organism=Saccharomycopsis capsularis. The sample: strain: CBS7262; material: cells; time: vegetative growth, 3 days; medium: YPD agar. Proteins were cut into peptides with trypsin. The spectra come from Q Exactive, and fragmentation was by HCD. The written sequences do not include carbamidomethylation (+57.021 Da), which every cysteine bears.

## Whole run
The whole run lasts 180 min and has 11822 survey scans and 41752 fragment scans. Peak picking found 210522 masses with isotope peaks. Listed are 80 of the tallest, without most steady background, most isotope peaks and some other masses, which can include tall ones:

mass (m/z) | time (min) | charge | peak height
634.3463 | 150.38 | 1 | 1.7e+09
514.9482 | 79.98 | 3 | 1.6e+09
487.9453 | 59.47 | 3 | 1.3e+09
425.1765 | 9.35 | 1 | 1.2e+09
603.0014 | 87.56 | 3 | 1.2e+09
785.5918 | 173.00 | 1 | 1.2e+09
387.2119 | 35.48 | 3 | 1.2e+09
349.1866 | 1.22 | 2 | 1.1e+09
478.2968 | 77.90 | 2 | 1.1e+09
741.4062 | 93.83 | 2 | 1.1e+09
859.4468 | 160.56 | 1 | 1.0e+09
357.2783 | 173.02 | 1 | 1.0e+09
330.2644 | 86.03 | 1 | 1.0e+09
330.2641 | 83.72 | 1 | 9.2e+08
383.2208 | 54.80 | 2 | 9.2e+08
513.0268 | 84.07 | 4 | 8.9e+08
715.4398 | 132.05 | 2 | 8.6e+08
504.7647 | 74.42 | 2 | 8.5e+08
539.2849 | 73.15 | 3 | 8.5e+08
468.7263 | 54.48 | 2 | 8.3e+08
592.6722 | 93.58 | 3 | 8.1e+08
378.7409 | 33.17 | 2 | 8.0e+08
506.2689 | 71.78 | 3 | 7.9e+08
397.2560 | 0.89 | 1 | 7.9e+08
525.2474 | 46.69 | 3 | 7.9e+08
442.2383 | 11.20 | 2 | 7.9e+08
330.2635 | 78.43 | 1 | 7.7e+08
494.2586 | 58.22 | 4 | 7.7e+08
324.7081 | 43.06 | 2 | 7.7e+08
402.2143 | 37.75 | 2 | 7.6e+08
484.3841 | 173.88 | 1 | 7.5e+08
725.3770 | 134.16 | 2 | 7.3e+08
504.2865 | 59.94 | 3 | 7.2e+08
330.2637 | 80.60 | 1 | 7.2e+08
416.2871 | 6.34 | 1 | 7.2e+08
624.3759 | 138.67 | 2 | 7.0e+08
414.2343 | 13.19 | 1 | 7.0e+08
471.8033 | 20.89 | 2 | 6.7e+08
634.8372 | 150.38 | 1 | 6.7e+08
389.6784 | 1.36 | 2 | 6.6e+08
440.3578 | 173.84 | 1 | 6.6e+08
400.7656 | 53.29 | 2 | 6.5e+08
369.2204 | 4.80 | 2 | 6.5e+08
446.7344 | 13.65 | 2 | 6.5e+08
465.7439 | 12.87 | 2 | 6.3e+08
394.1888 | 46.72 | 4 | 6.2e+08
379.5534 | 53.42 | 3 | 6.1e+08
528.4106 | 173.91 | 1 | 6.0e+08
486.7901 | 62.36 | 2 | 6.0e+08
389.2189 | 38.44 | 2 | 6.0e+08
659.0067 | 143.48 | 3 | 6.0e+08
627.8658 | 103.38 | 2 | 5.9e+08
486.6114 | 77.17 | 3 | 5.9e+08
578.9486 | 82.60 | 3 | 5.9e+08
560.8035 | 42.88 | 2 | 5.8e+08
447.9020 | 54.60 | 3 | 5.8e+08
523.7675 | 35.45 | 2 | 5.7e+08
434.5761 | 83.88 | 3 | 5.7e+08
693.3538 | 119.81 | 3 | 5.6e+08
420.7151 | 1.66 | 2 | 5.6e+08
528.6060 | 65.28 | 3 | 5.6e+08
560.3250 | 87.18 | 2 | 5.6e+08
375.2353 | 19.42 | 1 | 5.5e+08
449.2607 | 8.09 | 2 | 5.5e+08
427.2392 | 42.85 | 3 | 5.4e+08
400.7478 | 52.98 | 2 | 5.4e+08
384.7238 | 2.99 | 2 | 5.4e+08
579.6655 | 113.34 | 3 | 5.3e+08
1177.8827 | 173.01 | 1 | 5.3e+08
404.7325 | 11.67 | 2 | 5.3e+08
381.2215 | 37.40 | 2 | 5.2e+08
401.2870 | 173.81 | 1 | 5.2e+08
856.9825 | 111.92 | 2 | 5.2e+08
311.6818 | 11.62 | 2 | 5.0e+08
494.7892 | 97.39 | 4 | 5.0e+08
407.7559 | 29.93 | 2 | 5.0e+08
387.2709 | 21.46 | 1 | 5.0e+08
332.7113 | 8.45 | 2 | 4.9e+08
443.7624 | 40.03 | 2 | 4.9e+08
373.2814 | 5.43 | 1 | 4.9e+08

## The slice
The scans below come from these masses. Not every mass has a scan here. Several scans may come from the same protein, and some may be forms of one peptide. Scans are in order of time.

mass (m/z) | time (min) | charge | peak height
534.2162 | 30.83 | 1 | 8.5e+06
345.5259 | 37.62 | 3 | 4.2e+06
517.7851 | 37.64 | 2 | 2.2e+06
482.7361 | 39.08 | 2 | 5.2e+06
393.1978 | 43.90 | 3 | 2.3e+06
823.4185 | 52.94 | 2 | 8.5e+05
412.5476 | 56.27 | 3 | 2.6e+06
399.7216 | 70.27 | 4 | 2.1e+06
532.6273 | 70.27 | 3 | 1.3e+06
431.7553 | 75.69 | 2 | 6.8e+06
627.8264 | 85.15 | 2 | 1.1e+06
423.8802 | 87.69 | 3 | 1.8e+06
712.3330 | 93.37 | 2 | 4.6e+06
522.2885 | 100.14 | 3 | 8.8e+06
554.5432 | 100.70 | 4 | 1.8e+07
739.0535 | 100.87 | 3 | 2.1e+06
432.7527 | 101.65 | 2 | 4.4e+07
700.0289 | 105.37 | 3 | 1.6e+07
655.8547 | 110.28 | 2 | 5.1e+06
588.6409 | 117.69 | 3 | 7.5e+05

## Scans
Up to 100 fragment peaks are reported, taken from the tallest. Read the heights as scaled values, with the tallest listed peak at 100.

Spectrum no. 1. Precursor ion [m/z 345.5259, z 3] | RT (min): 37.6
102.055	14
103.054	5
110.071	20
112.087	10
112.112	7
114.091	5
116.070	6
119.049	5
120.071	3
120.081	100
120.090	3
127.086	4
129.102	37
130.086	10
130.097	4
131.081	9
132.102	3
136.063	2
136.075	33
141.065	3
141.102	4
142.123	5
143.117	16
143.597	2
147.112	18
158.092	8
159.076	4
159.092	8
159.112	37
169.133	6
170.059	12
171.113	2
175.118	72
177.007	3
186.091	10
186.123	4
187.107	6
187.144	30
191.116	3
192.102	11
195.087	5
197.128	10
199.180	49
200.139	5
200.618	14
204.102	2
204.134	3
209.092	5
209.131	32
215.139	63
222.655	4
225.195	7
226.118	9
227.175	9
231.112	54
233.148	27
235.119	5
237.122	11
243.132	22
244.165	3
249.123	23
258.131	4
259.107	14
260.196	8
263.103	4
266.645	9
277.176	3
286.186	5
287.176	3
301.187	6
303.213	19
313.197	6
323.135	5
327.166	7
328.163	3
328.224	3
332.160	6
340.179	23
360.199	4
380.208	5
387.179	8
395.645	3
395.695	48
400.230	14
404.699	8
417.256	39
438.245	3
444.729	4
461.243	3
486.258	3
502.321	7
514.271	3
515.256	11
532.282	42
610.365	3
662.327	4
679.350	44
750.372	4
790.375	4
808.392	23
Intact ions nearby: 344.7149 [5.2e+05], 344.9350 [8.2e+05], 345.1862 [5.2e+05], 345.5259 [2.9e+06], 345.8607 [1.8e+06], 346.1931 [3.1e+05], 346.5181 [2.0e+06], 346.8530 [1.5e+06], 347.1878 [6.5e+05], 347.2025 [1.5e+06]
Likeliest peptide: LIEFDNKR [0.90] / ILEFDNKR [0.10]
Mass alone cannot separate the I and L versions.
Source protein: HECT-type E3 ubiquitin transferase (DASC09_020090, A0AAV5QJ87, Saccharomycopsis crataegensis)
Peak identities (first sequence): 102.055 E immonium, 112.087 R-NH3 immonium, 120.081 F immonium, 143.597 y2-NH3++, 158.092 y1-NH3+, 175.118 y1+, 199.180 a2+, 200.618 y3-NH3++, 209.131 y3++, 215.139 internal IE-CO, 227.175 b2+, 243.132 internal IE, 258.131 y4-NH3++, 263.103 internal FD, 266.645 y4++, 286.186 y2-NH3+, 303.213 y2+, 328.224 a3+, 340.179 y5++, 395.695 y6-H2O++, 400.230 y3-NH3+, 404.699 y6++, 417.256 y3+, 461.243 y7++, 514.271 y4-H2O+, 515.256 y4-NH3+, 532.282 y4+, 662.327 y5-NH3+, 679.350 y5+, 790.375 y6-H2O+, 808.392 y6+

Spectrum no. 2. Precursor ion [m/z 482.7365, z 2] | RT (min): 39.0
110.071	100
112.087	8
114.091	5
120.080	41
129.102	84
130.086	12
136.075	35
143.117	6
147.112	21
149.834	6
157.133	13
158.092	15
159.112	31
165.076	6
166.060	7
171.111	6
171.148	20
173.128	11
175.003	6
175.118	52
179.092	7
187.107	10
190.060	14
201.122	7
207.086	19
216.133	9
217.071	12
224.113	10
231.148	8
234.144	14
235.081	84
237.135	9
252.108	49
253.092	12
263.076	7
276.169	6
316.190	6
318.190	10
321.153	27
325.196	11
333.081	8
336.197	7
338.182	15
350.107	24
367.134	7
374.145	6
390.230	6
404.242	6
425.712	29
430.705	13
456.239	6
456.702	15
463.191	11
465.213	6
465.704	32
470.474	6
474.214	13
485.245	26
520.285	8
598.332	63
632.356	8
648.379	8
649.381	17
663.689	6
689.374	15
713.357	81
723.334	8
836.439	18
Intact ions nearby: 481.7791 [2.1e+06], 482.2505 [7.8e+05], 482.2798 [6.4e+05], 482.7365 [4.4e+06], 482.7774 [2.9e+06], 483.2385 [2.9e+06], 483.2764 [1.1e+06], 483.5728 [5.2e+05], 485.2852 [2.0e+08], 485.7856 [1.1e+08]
Likeliest peptide: NHDLFYR [0.99]
Source protein: Beta-glucan synthesis-associated protein (DASC09_013280, A0AAV5QIN2, Saccharomycopsis crataegensis)
Peak identities: 110.071 H immonium, 112.087 R-NH3 immonium, 120.080 F immonium, 136.075 Y immonium, 158.092 y1-NH3+, 175.118 y1+, 224.113 a2+, 235.081 b2-NH3+, 252.108 b2+, 253.092 internal HD, 321.153 y2-NH3+, 338.182 y2+, 350.107 b3-NH3+, 367.134 b3+, 425.712 y6++, 463.191 b4-NH3+, 485.245 y3+, 598.332 y4+, 713.357 y5+

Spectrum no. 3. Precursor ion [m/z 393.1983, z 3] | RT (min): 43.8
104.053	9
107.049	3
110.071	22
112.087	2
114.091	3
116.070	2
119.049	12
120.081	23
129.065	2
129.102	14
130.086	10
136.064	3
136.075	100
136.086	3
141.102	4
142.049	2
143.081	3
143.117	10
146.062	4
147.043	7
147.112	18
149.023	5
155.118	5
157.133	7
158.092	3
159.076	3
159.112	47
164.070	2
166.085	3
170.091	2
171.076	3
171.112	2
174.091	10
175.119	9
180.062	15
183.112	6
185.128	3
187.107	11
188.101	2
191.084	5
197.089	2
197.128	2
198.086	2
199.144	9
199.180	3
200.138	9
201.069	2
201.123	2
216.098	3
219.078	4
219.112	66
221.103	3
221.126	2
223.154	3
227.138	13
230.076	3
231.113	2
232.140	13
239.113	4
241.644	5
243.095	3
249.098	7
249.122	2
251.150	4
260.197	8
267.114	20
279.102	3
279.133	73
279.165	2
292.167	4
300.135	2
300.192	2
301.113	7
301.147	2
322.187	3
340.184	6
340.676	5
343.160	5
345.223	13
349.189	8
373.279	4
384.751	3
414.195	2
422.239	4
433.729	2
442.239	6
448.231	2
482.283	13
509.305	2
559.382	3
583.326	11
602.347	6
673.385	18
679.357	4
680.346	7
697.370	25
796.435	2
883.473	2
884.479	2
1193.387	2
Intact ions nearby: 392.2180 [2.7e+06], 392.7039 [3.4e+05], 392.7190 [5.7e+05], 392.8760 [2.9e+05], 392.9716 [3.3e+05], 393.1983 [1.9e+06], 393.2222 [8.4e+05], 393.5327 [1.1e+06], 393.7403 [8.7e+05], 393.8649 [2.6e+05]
Likeliest peptide: YMSVNTHLGR [0.99]
Source protein: non-specific serine/threonine protein kinase (DASC09_034890, A0AAV5QNY8, Saccharomycopsis crataegensis)
Peak identities: 104.053 M immonium, 110.071 H immonium, 112.087 R-NH3 immonium, 136.075 Y immonium, 158.092 y1-NH3+, 175.119 y1+, 232.140 y2+, 241.644 y4++, 267.114 a2+, 292.167 y5++, 301.147 internal SVN, 340.184 y6-H2O++, 340.676 y6-NH3++, 345.223 y3+, 349.189 y6++, 433.729 y8-NH3++, 442.239 y8++, 482.283 y4+, 583.326 y5+, 679.357 y6-H2O+, 680.346 y6-NH3+, 697.370 y6+, 796.435 y7+, 883.473 y8+

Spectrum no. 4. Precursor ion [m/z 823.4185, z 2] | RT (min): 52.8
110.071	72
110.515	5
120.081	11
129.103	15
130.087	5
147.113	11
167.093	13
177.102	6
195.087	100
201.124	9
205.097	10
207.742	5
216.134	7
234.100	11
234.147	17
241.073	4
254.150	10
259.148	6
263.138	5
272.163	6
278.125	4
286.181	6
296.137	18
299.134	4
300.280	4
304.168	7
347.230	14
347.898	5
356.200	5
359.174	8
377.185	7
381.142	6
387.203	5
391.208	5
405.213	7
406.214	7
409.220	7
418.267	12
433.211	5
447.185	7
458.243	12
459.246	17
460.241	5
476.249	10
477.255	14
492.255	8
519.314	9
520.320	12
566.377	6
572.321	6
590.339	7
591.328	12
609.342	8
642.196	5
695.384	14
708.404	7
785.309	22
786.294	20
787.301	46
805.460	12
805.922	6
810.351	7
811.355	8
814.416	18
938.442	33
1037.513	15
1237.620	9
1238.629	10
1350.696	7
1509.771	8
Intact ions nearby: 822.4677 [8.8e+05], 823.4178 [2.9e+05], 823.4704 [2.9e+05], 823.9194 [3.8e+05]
Likeliest peptide: HGTLTVVPYRD(me)DMK [0.40] / HGTLTVVPYRDD(me)MK [0.40] / HGTLTVVPYR(me)DDMK [0.10]
Localization is not certain.
Source protein: NAD-dependent epimerase/dehydratase domain-containing protein (DASC09_016780, A0AAV5QHM2, Saccharomycopsis crataegensis)
Peak identities (first sequence): 110.071 H immonium, 129.103 y1-H2O+, 130.087 y1-NH3+, 147.113 y1+, 167.093 a2+, 195.087 b2+, 201.124 internal TV, 254.150 internal GTL-H2O, 272.163 internal GTL, 278.125 b3-H2O+, 296.137 b3+, 391.208 b4-H2O+, 409.220 b4+, 492.255 b5-H2O+, 591.328 b6-H2O+, 609.342 b6+, 708.404 b7+, 805.460 b8+, 814.416 precursor-H2O++, 938.442 y7+, 1037.513 y8+, 1237.620 y10+, 1238.629 y10+ M+1, 1350.696 y11+

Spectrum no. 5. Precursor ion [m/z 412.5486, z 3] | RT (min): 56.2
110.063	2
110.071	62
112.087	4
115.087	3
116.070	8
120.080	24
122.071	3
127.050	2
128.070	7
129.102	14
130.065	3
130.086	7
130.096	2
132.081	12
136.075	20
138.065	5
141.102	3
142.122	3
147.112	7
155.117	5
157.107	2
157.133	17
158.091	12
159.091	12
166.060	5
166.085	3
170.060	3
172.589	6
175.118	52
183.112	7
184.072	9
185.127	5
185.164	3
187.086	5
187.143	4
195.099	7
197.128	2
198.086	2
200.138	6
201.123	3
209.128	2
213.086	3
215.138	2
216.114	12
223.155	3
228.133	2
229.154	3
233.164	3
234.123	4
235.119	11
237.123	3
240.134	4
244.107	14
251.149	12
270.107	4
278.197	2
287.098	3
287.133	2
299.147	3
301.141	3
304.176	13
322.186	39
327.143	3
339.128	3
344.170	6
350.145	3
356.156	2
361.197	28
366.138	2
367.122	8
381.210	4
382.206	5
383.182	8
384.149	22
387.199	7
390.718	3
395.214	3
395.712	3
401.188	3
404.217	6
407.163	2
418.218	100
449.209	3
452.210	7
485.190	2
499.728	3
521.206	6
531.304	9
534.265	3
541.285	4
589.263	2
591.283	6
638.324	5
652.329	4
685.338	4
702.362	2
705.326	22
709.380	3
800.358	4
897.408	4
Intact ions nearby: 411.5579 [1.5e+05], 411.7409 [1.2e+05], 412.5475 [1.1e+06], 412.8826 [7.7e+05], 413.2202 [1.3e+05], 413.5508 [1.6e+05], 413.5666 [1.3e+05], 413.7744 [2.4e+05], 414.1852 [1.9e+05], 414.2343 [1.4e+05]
Likeliest peptide: ALHPN(deam)GNIGWR [0.95]
Source protein: Beta-glucan synthesis-associated protein (DASC09_013280, A0AAV5QIN2, Saccharomycopsis crataegensis)
Peak identities: 110.071 H immonium, 112.087 R-NH3 immonium, 157.107 y1-H2O+, 157.133 a2+, 158.091 y1-NH3+, 159.091 W immonium, 172.589 y2-NH3++, 175.118 y1+, 185.127 b2+, 200.138 internal NI-CO, 213.086 internal PN(deam), 216.114 internal GW-CO, 223.155 internal LH-CO, 228.133 internal NI, 235.119 internal HP, 244.107 internal GW, 251.149 internal LH, 270.107 internal PN(deam)G, 287.098 internal N(deam)GN, 304.176 b3-H2O+, 322.186 b3+, 344.170 y2-NH3+, 350.145 internal HPN(deam), 361.197 y2+, 384.149 internal PN(deam)GN, 401.188 y3-NH3+, 407.163 internal HPN(deam)G, 418.218 y3+, 449.209 y8-NH3++, 531.304 y4+, 534.265 b5+, 591.283 b6+, 685.338 y6-NH3+, 702.362 y6+, 705.326 b7+, 800.358 y7-NH3+

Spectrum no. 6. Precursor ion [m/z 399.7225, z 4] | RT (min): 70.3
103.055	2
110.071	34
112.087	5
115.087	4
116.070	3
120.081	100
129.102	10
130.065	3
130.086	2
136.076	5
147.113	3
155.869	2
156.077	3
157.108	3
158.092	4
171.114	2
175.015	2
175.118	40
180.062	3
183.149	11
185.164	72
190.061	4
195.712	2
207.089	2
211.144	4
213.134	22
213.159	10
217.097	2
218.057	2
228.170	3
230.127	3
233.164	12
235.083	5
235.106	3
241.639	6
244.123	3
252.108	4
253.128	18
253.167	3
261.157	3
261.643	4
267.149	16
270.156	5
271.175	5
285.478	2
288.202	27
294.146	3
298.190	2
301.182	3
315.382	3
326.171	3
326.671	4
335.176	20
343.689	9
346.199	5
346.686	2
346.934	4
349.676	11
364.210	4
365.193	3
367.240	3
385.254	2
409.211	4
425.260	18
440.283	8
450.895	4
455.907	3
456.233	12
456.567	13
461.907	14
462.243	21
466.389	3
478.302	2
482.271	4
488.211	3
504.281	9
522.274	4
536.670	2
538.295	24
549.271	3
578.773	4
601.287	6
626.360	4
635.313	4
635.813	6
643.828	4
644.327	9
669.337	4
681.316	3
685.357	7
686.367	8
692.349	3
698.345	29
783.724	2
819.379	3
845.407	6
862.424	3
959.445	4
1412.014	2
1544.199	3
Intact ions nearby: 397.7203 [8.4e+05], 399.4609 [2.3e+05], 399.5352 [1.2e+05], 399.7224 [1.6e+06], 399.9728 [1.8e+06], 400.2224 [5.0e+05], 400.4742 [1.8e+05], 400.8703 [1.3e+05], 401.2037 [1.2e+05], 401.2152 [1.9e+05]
Likeliest peptide: IVPLRDTDFNHLR [0.95]
Source protein: Altered inheritance of mitochondria protein 18, mitochondrial (DASC09_036660, A0AAV5QNQ2, Saccharomycopsis crataegensis)
Peak identities: 110.071 H immonium, 112.087 R-NH3 immonium, 120.081 F immonium, 157.108 y1-H2O+, 158.092 y1-NH3+, 175.118 y1+, 183.149 internal PL-CO, 185.164 a2+, 211.144 internal PL, 213.134 y3++, 213.159 b2+, 252.108 internal NH, 261.643 y4-NH3++, 270.156 y4++, 271.175 y2-NH3+, 288.202 y2+, 335.176 y5-NH3++, 343.689 y5++, 365.193 internal NHL, 425.260 y3+, 461.907 y11+++, 462.243 y11+++ M+1, 482.271 internal PLRD, 488.211 internal RDTD, 522.274 y4-NH3+, 578.773 y9-NH3++, 635.313 y10-NH3++, 635.813 y10-NH3++ M+1, 643.828 y10++, 686.367 y5+, 698.345 internal PLRDTD

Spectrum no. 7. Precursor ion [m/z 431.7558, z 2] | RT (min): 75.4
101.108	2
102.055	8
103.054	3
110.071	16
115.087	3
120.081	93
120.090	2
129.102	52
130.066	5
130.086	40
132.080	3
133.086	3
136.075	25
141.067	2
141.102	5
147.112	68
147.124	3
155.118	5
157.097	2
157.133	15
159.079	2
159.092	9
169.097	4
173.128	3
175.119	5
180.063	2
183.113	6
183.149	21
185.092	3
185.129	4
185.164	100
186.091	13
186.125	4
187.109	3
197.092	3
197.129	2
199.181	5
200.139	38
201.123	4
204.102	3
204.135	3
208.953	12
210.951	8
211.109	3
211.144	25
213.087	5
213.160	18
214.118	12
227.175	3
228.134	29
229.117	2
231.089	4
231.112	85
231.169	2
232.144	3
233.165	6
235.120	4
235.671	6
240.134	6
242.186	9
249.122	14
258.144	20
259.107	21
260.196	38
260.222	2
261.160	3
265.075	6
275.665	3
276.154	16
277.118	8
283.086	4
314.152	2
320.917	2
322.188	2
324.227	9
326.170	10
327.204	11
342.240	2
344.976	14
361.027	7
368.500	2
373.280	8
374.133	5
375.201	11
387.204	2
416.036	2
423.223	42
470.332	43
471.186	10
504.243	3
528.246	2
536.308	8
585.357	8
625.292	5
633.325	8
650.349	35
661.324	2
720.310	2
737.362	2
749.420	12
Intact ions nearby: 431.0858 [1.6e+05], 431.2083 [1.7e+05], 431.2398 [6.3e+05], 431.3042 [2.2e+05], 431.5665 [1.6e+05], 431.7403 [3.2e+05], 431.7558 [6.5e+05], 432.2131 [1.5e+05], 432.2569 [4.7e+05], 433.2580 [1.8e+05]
Likeliest peptide: LVNIFEK [0.99]
Source protein: 26S proteasome regulatory subunit RPN2 (DASC09_049880, A0AAV5QU54, Saccharomycopsis crataegensis)
Peak identities: 101.108 K immonium, 102.055 E immonium, 120.081 F immonium, 129.102 y1-H2O+, 130.086 y1-NH3+, 147.112 y1+, 185.164 a2+, 213.160 b2+, 258.144 y2-H2O+, 276.154 y2+, 327.204 b3+, 375.201 internal NIF, 423.223 y3+, 504.243 internal NIFE, 536.308 y4+, 633.325 y5-NH3+, 650.349 y5+, 749.420 y6+

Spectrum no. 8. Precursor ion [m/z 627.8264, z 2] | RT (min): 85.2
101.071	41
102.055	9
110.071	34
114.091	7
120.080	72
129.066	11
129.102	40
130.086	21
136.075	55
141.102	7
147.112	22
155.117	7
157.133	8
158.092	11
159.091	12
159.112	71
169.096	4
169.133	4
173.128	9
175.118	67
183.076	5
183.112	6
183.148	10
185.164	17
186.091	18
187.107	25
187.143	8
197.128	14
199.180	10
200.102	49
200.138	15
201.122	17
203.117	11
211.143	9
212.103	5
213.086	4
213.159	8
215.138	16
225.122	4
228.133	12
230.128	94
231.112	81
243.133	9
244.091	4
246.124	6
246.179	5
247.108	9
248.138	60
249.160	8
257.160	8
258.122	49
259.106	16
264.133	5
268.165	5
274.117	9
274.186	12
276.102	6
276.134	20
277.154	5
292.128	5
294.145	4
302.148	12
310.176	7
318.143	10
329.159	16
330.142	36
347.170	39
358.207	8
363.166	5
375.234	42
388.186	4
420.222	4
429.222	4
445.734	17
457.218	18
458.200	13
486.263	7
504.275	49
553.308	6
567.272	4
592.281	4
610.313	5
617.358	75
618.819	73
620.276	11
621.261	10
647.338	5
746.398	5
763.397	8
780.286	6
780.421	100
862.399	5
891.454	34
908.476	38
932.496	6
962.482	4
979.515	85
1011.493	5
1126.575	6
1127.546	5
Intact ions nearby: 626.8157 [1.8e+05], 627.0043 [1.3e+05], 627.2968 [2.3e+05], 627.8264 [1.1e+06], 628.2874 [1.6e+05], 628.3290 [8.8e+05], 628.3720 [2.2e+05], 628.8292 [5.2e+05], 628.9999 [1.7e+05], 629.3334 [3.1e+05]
Likeliest peptide: QFAQYLETVR [0.99]
Source protein: non-specific serine/threonine protein kinase (DASC09_034890, A0AAV5QNY8, Saccharomycopsis crataegensis)
Peak identities: 101.071 a1+, 102.055 E immonium, 120.080 F immonium, 136.075 Y immonium, 158.092 y1-NH3+, 173.128 internal TV-CO, 175.118 y1+, 183.112 internal TV-H2O, 200.102 internal AQ, 201.122 internal TV, 215.138 internal LE-CO, 225.122 internal LE-H2O, 243.133 internal LE, 248.138 a2+, 249.160 internal YL-CO, 257.160 y2-NH3+, 258.122 b2-H2O+, 259.106 b2-NH3+, 264.133 internal QY-CO, 274.186 y2+, 276.134 b2+, 277.154 internal YL, 292.128 internal QY, 329.159 b3-H2O+, 330.142 b3-NH3+, 347.170 b3+, 358.207 y3-NH3+, 363.166 internal AQY, 375.234 y3+, 445.734 y7-H2O++, 457.218 b4-H2O+, 458.200 b4-NH3+, 486.263 y4-H2O+, 504.275 y4+, 617.358 y5+, 618.819 precursor-H2O++, 620.276 b5-H2O+, 621.261 b5-NH3+, 763.397 y6-NH3+, 780.421 y6+, 862.399 b7-H2O+, 891.454 y7-NH3+, 908.476 y7+, 962.482 y8-NH3+, 979.515 y8+, 1126.575 y9+

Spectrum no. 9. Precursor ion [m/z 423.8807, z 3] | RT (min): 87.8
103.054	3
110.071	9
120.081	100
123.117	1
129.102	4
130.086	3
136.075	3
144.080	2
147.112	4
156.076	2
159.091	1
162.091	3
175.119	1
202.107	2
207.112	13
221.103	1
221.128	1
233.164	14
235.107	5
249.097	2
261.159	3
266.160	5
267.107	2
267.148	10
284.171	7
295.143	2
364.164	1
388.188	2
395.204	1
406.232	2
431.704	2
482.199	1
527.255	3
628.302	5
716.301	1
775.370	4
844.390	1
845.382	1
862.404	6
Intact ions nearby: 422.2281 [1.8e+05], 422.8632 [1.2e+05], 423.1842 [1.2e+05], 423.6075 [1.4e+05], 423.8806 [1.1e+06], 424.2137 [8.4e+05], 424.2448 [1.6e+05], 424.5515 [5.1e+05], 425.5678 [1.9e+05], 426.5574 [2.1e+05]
Likeliest peptide: LFFSFTNEHK [0.99]
Source protein: HECT-type E3 ubiquitin transferase (DASC09_020090, A0AAV5QJ87, Saccharomycopsis crataegensis)
Peak identities: 110.071 H immonium, 120.081 F immonium, 129.102 y1-H2O+, 130.086 y1-NH3+, 147.112 y1+, 207.112 y3++, 233.164 a2+, 235.107 internal FS, 249.097 internal EH-H2O, 261.159 b2+, 266.160 y2-H2O+, 267.107 internal EH, 267.148 internal FF-CO, 284.171 y2+, 295.143 internal FF, 388.188 y6++, 395.204 y3-H2O+, 431.704 y7++, 482.199 internal TNEH, 527.255 y4+, 628.302 y5+, 775.370 y6+, 844.390 y7-H2O+, 845.382 y7-NH3+, 862.404 y7+

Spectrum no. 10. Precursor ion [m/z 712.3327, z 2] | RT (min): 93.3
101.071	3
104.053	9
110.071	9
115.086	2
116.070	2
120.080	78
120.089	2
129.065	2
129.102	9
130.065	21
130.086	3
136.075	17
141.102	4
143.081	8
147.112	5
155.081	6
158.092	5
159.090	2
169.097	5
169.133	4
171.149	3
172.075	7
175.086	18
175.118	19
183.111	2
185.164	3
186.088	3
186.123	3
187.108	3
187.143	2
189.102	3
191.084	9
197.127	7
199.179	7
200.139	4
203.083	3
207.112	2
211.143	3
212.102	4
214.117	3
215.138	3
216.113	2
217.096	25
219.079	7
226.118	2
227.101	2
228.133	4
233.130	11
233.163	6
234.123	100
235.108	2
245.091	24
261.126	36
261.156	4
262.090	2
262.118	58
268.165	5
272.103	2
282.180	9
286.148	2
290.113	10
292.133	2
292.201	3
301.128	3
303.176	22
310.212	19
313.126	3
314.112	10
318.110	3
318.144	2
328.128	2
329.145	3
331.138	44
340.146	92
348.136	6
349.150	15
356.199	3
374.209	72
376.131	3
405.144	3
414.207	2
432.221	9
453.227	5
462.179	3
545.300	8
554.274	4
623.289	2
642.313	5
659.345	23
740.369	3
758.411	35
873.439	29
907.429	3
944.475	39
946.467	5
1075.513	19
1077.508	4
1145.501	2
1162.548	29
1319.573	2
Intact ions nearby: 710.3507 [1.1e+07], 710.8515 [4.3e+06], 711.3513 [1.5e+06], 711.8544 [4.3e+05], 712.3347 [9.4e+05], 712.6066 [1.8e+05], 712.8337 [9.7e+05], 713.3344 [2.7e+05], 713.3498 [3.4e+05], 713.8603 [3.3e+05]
Likeliest peptide: NFSMADVNIEGAR [0.99]
Source protein: NAD-dependent epimerase/dehydratase domain-containing protein (DASC09_016780, A0AAV5QHM2, Saccharomycopsis crataegensis)
Peak identities: 101.071 internal GA-CO, 104.053 M immonium, 120.080 F immonium, 129.065 internal GA, 158.092 y1-NH3+, 175.118 y1+, 186.123 internal VN-CO, 191.084 internal SM-CO, 200.139 internal NI-CO, 203.083 internal MA, 207.112 internal FS-CO, 214.117 internal VN, 217.096 internal FS-H2O, 219.079 internal SM, 228.133 internal NI, 234.123 a2+, 235.108 internal FS, 245.091 b2-NH3+, 262.118 b2+, 272.103 internal SMA-H2O, 286.148 y3-NH3+, 290.113 internal SMA, 303.176 y3+, 318.110 internal MAD, 329.145 internal DVN, 331.138 b3-H2O+, 349.150 b3+, 405.144 internal SMAD, 414.207 y4-H2O+, 432.221 y4+, 462.179 b4-H2O+, 545.300 y5+, 642.313 y6-NH3+, 659.345 y6+, 758.411 y7+, 873.439 y8+, 944.475 y9+, 1075.513 y10+, 1162.548 y11+

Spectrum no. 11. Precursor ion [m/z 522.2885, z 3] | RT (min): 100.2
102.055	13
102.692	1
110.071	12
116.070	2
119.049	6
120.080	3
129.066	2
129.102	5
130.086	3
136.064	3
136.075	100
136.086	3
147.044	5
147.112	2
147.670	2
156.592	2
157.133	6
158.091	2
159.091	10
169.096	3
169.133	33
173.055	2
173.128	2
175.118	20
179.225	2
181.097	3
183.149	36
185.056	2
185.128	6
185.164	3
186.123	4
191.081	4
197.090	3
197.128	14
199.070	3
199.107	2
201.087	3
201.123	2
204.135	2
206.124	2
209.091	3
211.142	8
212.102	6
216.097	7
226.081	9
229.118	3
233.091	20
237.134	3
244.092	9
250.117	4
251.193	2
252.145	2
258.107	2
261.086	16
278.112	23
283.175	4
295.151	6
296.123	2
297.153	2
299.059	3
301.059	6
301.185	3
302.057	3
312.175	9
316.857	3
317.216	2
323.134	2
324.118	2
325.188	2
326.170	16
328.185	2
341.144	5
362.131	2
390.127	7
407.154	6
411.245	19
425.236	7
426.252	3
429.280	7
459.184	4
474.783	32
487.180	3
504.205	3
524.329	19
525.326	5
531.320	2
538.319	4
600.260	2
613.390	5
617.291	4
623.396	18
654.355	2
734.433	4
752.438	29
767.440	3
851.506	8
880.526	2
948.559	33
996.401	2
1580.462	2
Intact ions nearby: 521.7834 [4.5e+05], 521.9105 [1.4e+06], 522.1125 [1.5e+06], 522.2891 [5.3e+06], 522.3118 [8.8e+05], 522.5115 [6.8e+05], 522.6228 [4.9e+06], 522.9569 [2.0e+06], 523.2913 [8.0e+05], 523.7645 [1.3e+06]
Likeliest peptide: YNEPVPIEVLVHR [0.99]
Source protein: Proteasome core particle subunit alpha 3 (DASC09_041490, A0AAV5QQX5, Saccharomycopsis crataegensis)
Peak identities: 102.055 E immonium, 110.071 H immonium, 136.075 Y immonium, 156.592 y2++, 158.091 y1-NH3+, 169.133 internal PV-CO, 175.118 y1+, 183.149 internal PI-CO, 197.128 internal PV, 201.123 internal EV-CO, 206.124 y3++, 211.142 internal PI, 216.097 internal NE-CO, 226.081 internal NE-H2O, 229.118 internal EV, 237.134 internal VH, 244.092 internal NE, 250.117 a2+, 261.086 b2-NH3+, 278.112 b2+, 295.151 y2-NH3+, 312.175 y2+, 323.134 internal NEP-H2O, 326.170 internal EPV, 341.144 internal NEP, 390.127 b3-NH3+, 407.154 b3+, 411.245 y3+, 487.180 b4-NH3+, 504.205 b4+, 524.329 y4+, 531.320 y9++, 623.396 y5+, 734.433 y6-H2O+, 752.438 y6+

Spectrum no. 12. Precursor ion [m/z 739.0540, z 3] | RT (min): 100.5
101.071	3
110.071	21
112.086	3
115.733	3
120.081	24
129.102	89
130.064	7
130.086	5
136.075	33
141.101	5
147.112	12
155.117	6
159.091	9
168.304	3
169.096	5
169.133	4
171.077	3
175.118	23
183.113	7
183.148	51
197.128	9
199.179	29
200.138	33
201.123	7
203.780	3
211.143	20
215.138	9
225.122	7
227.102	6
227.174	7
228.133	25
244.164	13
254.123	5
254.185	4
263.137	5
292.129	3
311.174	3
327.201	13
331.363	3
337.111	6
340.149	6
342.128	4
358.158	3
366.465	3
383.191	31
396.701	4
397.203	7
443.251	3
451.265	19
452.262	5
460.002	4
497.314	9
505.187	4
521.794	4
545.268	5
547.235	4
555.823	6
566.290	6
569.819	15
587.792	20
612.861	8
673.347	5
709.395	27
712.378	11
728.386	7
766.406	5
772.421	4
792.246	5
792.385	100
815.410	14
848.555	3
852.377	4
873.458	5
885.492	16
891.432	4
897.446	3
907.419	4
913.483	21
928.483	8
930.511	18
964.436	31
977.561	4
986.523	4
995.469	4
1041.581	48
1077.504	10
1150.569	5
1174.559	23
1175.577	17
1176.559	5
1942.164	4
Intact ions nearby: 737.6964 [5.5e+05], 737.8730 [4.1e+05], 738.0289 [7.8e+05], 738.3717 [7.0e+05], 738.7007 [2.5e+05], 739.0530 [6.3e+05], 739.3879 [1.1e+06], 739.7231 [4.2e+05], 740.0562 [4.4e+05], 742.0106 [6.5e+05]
Likeliest peptide: IINRPDGFKPLGDPEDYIR [0.99]
Source protein: Mlc1 protein (DASC09_010830, A0AAV5QG77, Saccharomycopsis crataegensis)
Peak identities: 112.086 R-NH3 immonium, 120.081 F immonium, 136.075 Y immonium, 175.118 y1+, 183.148 internal PL-CO, 199.179 a2+, 200.138 internal IN-CO, 211.143 internal PL, 227.102 internal PE, 227.174 b2+, 228.133 internal IN, 342.128 internal DPE, 383.191 internal PLGD, 396.701 y6++, 451.265 y3+, 497.314 b4+, 505.187 internal PEDY, 545.268 internal PDGFK, 566.290 y4+, 569.819 b10++, 587.792 y10++, 709.395 b6+, 712.378 b13++, 766.406 b7+, 792.385 y6+, 885.492 a8+, 907.419 y7+, 913.483 b8+, 964.436 y8+, 1041.581 b9+, 1077.504 y9+, 1174.559 y10+

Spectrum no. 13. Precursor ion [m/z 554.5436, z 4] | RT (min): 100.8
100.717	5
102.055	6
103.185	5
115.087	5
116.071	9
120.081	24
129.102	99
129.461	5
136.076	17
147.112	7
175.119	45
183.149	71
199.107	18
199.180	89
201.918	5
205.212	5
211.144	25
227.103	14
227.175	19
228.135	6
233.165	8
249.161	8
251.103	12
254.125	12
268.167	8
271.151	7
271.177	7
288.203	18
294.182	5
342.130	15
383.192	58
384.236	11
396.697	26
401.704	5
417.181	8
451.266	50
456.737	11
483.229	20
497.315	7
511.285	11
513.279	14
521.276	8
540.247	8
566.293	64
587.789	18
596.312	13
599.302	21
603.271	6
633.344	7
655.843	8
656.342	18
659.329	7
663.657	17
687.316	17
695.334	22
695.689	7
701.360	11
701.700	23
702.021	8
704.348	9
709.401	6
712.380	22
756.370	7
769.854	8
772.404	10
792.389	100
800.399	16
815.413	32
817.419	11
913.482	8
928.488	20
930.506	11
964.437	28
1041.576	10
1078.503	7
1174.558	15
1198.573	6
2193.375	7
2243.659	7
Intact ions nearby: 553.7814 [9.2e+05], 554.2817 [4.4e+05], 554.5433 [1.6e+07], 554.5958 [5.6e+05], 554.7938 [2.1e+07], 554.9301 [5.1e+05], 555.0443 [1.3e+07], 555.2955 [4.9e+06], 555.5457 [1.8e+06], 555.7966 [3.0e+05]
The same neutral mass as scan 12, at another charge and at about the same time. Recurring here: that scan's y1+, y3+, y4+, y6+, y6++, y8+, y10+ and y10++.
Likeliest peptide: IINRPDGFKPLGDPEDYIR [0.99]
Source protein: Mlc1 protein (DASC09_010830, A0AAV5QG77, Saccharomycopsis crataegensis)
Peak identities: 102.055 E immonium, 120.081 F immonium, 136.076 Y immonium, 175.119 y1+, 183.149 internal PL-CO, 199.107 internal PE-CO, 199.180 a2+, 211.144 internal PL, 227.103 internal PE, 227.175 b2+, 228.135 internal IN, 249.161 b4++, 268.167 internal PLG, 271.151 internal NR, 271.177 y2-NH3+, 288.203 y2+, 342.130 internal DPE, 383.192 internal PLGD, 384.236 internal INR, 396.697 y6++, 451.266 y3+, 483.229 internal NRPD, 497.315 b4+, 566.293 y4+, 587.789 y10++, 663.657 y17+++, 695.334 y5+, 701.360 y18+++, 701.700 y18+++ M+1, 709.401 b6+, 712.380 b13++, 792.389 y6+, 913.482 b8+, 964.437 y8+, 1041.576 b9+, 1174.558 y10+

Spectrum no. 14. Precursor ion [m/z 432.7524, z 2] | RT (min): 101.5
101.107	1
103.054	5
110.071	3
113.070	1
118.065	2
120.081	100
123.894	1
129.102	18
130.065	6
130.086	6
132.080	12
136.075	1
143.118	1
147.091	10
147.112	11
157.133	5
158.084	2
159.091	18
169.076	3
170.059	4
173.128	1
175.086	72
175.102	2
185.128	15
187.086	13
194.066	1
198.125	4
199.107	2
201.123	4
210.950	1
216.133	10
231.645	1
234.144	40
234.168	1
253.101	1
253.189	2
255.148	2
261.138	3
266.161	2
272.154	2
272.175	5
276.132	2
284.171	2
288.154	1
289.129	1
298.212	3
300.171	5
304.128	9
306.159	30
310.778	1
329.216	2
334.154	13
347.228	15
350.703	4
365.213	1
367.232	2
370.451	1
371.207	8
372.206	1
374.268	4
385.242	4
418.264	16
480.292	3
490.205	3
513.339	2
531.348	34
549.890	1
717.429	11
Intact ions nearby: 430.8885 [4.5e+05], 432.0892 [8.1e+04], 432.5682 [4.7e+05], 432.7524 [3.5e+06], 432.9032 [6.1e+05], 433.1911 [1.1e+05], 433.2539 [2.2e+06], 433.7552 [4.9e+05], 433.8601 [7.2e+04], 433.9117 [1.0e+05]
Likeliest peptide: FWLALSK [0.99]
Source protein: Actin-related protein 2/3 complex subunit 3 (DASC09_039060, A0AAV5QPE1, Saccharomycopsis crataegensis)
Peak identities: 101.107 K immonium, 120.081 F immonium, 129.102 y1-H2O+, 130.086 y1-NH3+, 147.112 y1+, 157.133 internal LA-CO, 159.091 W immonium, 185.128 internal LA, 201.123 y4-NH3++, 216.133 y2-H2O+, 234.144 y2+, 272.175 internal WL-CO, 298.212 internal LAL, 300.171 internal WL, 306.159 a2+, 329.216 y3-H2O+, 334.154 b2+, 347.228 y3+, 350.703 y6-NH3++, 371.207 internal WLA, 385.242 internal LALS, 418.264 y4+, 513.339 y5-H2O+, 531.348 y5+, 717.429 y6+

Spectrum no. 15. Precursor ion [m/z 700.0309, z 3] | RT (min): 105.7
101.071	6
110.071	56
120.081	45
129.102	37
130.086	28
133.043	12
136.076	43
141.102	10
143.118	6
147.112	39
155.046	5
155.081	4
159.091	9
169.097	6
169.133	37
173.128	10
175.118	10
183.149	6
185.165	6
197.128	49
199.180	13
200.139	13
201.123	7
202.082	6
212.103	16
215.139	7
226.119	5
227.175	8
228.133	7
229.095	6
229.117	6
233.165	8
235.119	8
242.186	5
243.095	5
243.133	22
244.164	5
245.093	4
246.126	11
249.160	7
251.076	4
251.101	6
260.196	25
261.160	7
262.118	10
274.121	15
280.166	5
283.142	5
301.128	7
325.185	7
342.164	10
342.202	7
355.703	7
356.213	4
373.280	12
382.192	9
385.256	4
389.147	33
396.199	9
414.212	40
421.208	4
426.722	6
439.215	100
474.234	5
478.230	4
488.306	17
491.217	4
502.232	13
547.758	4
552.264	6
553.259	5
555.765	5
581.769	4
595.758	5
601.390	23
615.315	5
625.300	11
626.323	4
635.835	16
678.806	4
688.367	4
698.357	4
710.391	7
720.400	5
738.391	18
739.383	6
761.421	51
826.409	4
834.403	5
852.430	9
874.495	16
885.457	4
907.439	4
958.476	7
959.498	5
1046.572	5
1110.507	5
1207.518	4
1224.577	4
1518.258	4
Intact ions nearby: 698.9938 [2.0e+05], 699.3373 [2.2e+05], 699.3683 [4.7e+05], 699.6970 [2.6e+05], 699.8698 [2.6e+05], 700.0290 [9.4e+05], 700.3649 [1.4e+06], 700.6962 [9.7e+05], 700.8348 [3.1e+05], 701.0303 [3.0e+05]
Likeliest peptide: IYHPNINSNGNICLDILK [0.99]
Source protein: E2 ubiquitin-conjugating enzyme (DASC09_005700, A0AAV5QFR2, Saccharomycopsis crataegensis)
Peak identities: 110.071 H immonium, 129.102 y1-H2O+, 130.086 y1-NH3+, 133.043 C(cam) immonium, 136.076 Y immonium, 147.112 y1+, 242.186 y2-H2O+, 249.160 a2+, 260.196 y2+, 325.185 internal PNI, 342.202 internal LDI, 373.280 y3+, 389.147 internal CLD, 396.199 b3-H2O+, 414.212 b3+, 426.722 b7++, 488.306 y4+, 502.232 internal ICLD, 555.765 b10++, 601.390 y5+, 615.315 y11-NH3++, 710.391 a6+, 738.391 b6+, 761.421 y6+, 852.430 b7+, 1224.577 b11+

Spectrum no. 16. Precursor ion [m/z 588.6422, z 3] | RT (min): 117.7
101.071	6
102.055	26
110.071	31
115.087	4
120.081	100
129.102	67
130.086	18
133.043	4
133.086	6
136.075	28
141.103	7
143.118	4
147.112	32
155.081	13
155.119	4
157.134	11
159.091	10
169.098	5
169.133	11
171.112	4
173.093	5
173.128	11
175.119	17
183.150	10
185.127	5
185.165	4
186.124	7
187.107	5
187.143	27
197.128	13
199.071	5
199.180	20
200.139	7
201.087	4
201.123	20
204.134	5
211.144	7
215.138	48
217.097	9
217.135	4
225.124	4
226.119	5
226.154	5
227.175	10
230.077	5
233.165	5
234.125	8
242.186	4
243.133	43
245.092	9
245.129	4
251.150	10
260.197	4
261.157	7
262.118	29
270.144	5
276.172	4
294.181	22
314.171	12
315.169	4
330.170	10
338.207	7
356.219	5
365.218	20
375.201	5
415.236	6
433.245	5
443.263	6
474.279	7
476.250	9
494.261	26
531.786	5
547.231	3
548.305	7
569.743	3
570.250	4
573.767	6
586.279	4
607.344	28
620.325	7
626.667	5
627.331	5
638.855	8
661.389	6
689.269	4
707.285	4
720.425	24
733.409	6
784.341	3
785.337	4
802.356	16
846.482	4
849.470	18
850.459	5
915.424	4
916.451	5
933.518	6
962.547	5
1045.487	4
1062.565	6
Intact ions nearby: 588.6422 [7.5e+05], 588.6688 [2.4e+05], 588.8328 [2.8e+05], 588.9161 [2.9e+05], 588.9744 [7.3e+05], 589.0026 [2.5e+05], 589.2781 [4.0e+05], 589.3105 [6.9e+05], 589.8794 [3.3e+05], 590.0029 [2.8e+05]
Likeliest peptide: LKDNDSELEIIEAFK [0.99]
Source protein: Calmodulin (DASC09_054460, A0AAV5QUC5, Saccharomycopsis crataegensis)
Peak identities: 102.055 E immonium, 120.081 F immonium, 129.102 y1-H2O+, 130.086 y1-NH3+, 147.112 y1+, 242.186 b2+, 276.172 y2-H2O+, 294.181 y2+, 314.171 internal IEA, 338.207 internal LEI-H2O, 356.219 internal LEI, 365.218 y3+, 476.250 y4-H2O+, 494.261 y4+, 586.279 b5+, 607.344 y5+, 720.425 y6+, 784.341 b7-H2O+, 785.337 b7-NH3+, 802.356 b7+, 849.470 y7+, 962.547 y8+

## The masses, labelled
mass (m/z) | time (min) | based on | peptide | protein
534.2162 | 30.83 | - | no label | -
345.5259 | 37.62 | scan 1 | LIEFDNKR | HECT-type E3 ubiquitin transferase (A0AAV5QJ87)
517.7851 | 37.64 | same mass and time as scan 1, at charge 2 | LIEFDNKR | HECT-type E3 ubiquitin transferase (A0AAV5QJ87)
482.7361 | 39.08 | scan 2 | NHDLFYR | Beta-glucan synthesis-associated protein (A0AAV5QIN2)
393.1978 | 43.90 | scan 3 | YMSVNTHLGR | non-specific serine/threonine protein kinase (A0AAV5QNY8)
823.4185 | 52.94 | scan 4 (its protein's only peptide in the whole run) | HGTLTVVPYRD(me)DMK (site uncertain) | NAD-dependent epimerase/dehydratase domain-containing protein (A0AAV5QHM2) (rests on one peptide)
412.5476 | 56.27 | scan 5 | ALHPN(deam)GNIGWR | Beta-glucan synthesis-associated protein (A0AAV5QIN2)
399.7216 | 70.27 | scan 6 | IVPLRDTDFNHLR | Altered inheritance of mitochondria protein 18, mitochondrial (A0AAV5QNQ2)
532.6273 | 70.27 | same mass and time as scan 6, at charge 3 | IVPLRDTDFNHLR | Altered inheritance of mitochondria protein 18, mitochondrial (A0AAV5QNQ2)
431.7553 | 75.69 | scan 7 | LVNIFEK | 26S proteasome regulatory subunit RPN2 (A0AAV5QU54)
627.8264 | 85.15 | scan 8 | QFAQYLETVR | non-specific serine/threonine protein kinase (A0AAV5QNY8)
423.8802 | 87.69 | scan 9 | LFFSFTNEHK | HECT-type E3 ubiquitin transferase (A0AAV5QJ87)
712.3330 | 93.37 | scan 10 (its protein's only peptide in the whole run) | NFSMADVNIEGAR | NAD-dependent epimerase/dehydratase domain-containing protein (A0AAV5QHM2) (rests on one peptide)
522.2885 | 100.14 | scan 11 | YNEPVPIEVLVHR | Proteasome core particle subunit alpha 3 (A0AAV5QQX5)
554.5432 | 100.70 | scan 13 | IINRPDGFKPLGDPEDYIR | Mlc1 protein (A0AAV5QG77)
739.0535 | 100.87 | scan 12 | IINRPDGFKPLGDPEDYIR | Mlc1 protein (A0AAV5QG77)
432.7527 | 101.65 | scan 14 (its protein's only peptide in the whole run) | FWLALSK | Actin-related protein 2/3 complex subunit 3 (A0AAV5QPE1) (rests on one peptide)
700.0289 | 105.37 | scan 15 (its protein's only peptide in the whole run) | IYHPNINSNGNICLDILK | E2 ubiquitin-conjugating enzyme (A0AAV5QFR2) (rests on one peptide)
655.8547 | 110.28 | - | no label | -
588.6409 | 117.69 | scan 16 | LKDNDSELEIIEAFK | Calmodulin (A0AAV5QUC5)

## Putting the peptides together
- Scans 1 and 9: 2 peptides of HECT-type E3 ubiquitin transferase (DASC09_020090, A0AAV5QJ87, Saccharomycopsis crataegensis). These scans cover residues 3074-3083 and 3110-3117 of its 3491 residues.
- Scans 2 and 5: 2 peptides of Beta-glucan synthesis-associated protein (DASC09_013280, A0AAV5QIN2, Saccharomycopsis crataegensis). These scans cover residues 394-400 and 618-628 of its 722 residues.
- Scans 3 and 8: 2 peptides of non-specific serine/threonine protein kinase (DASC09_034890, A0AAV5QNY8, Saccharomycopsis crataegensis). These scans cover residues 210-219 and 278-287 of its 463 residues.
- Scans 4 and 10: 2 peptides of NAD-dependent epimerase/dehydratase domain-containing protein (DASC09_016780, A0AAV5QHM2, Saccharomycopsis crataegensis). These scans cover residues 75-88 and 136-148 of its 376 residues.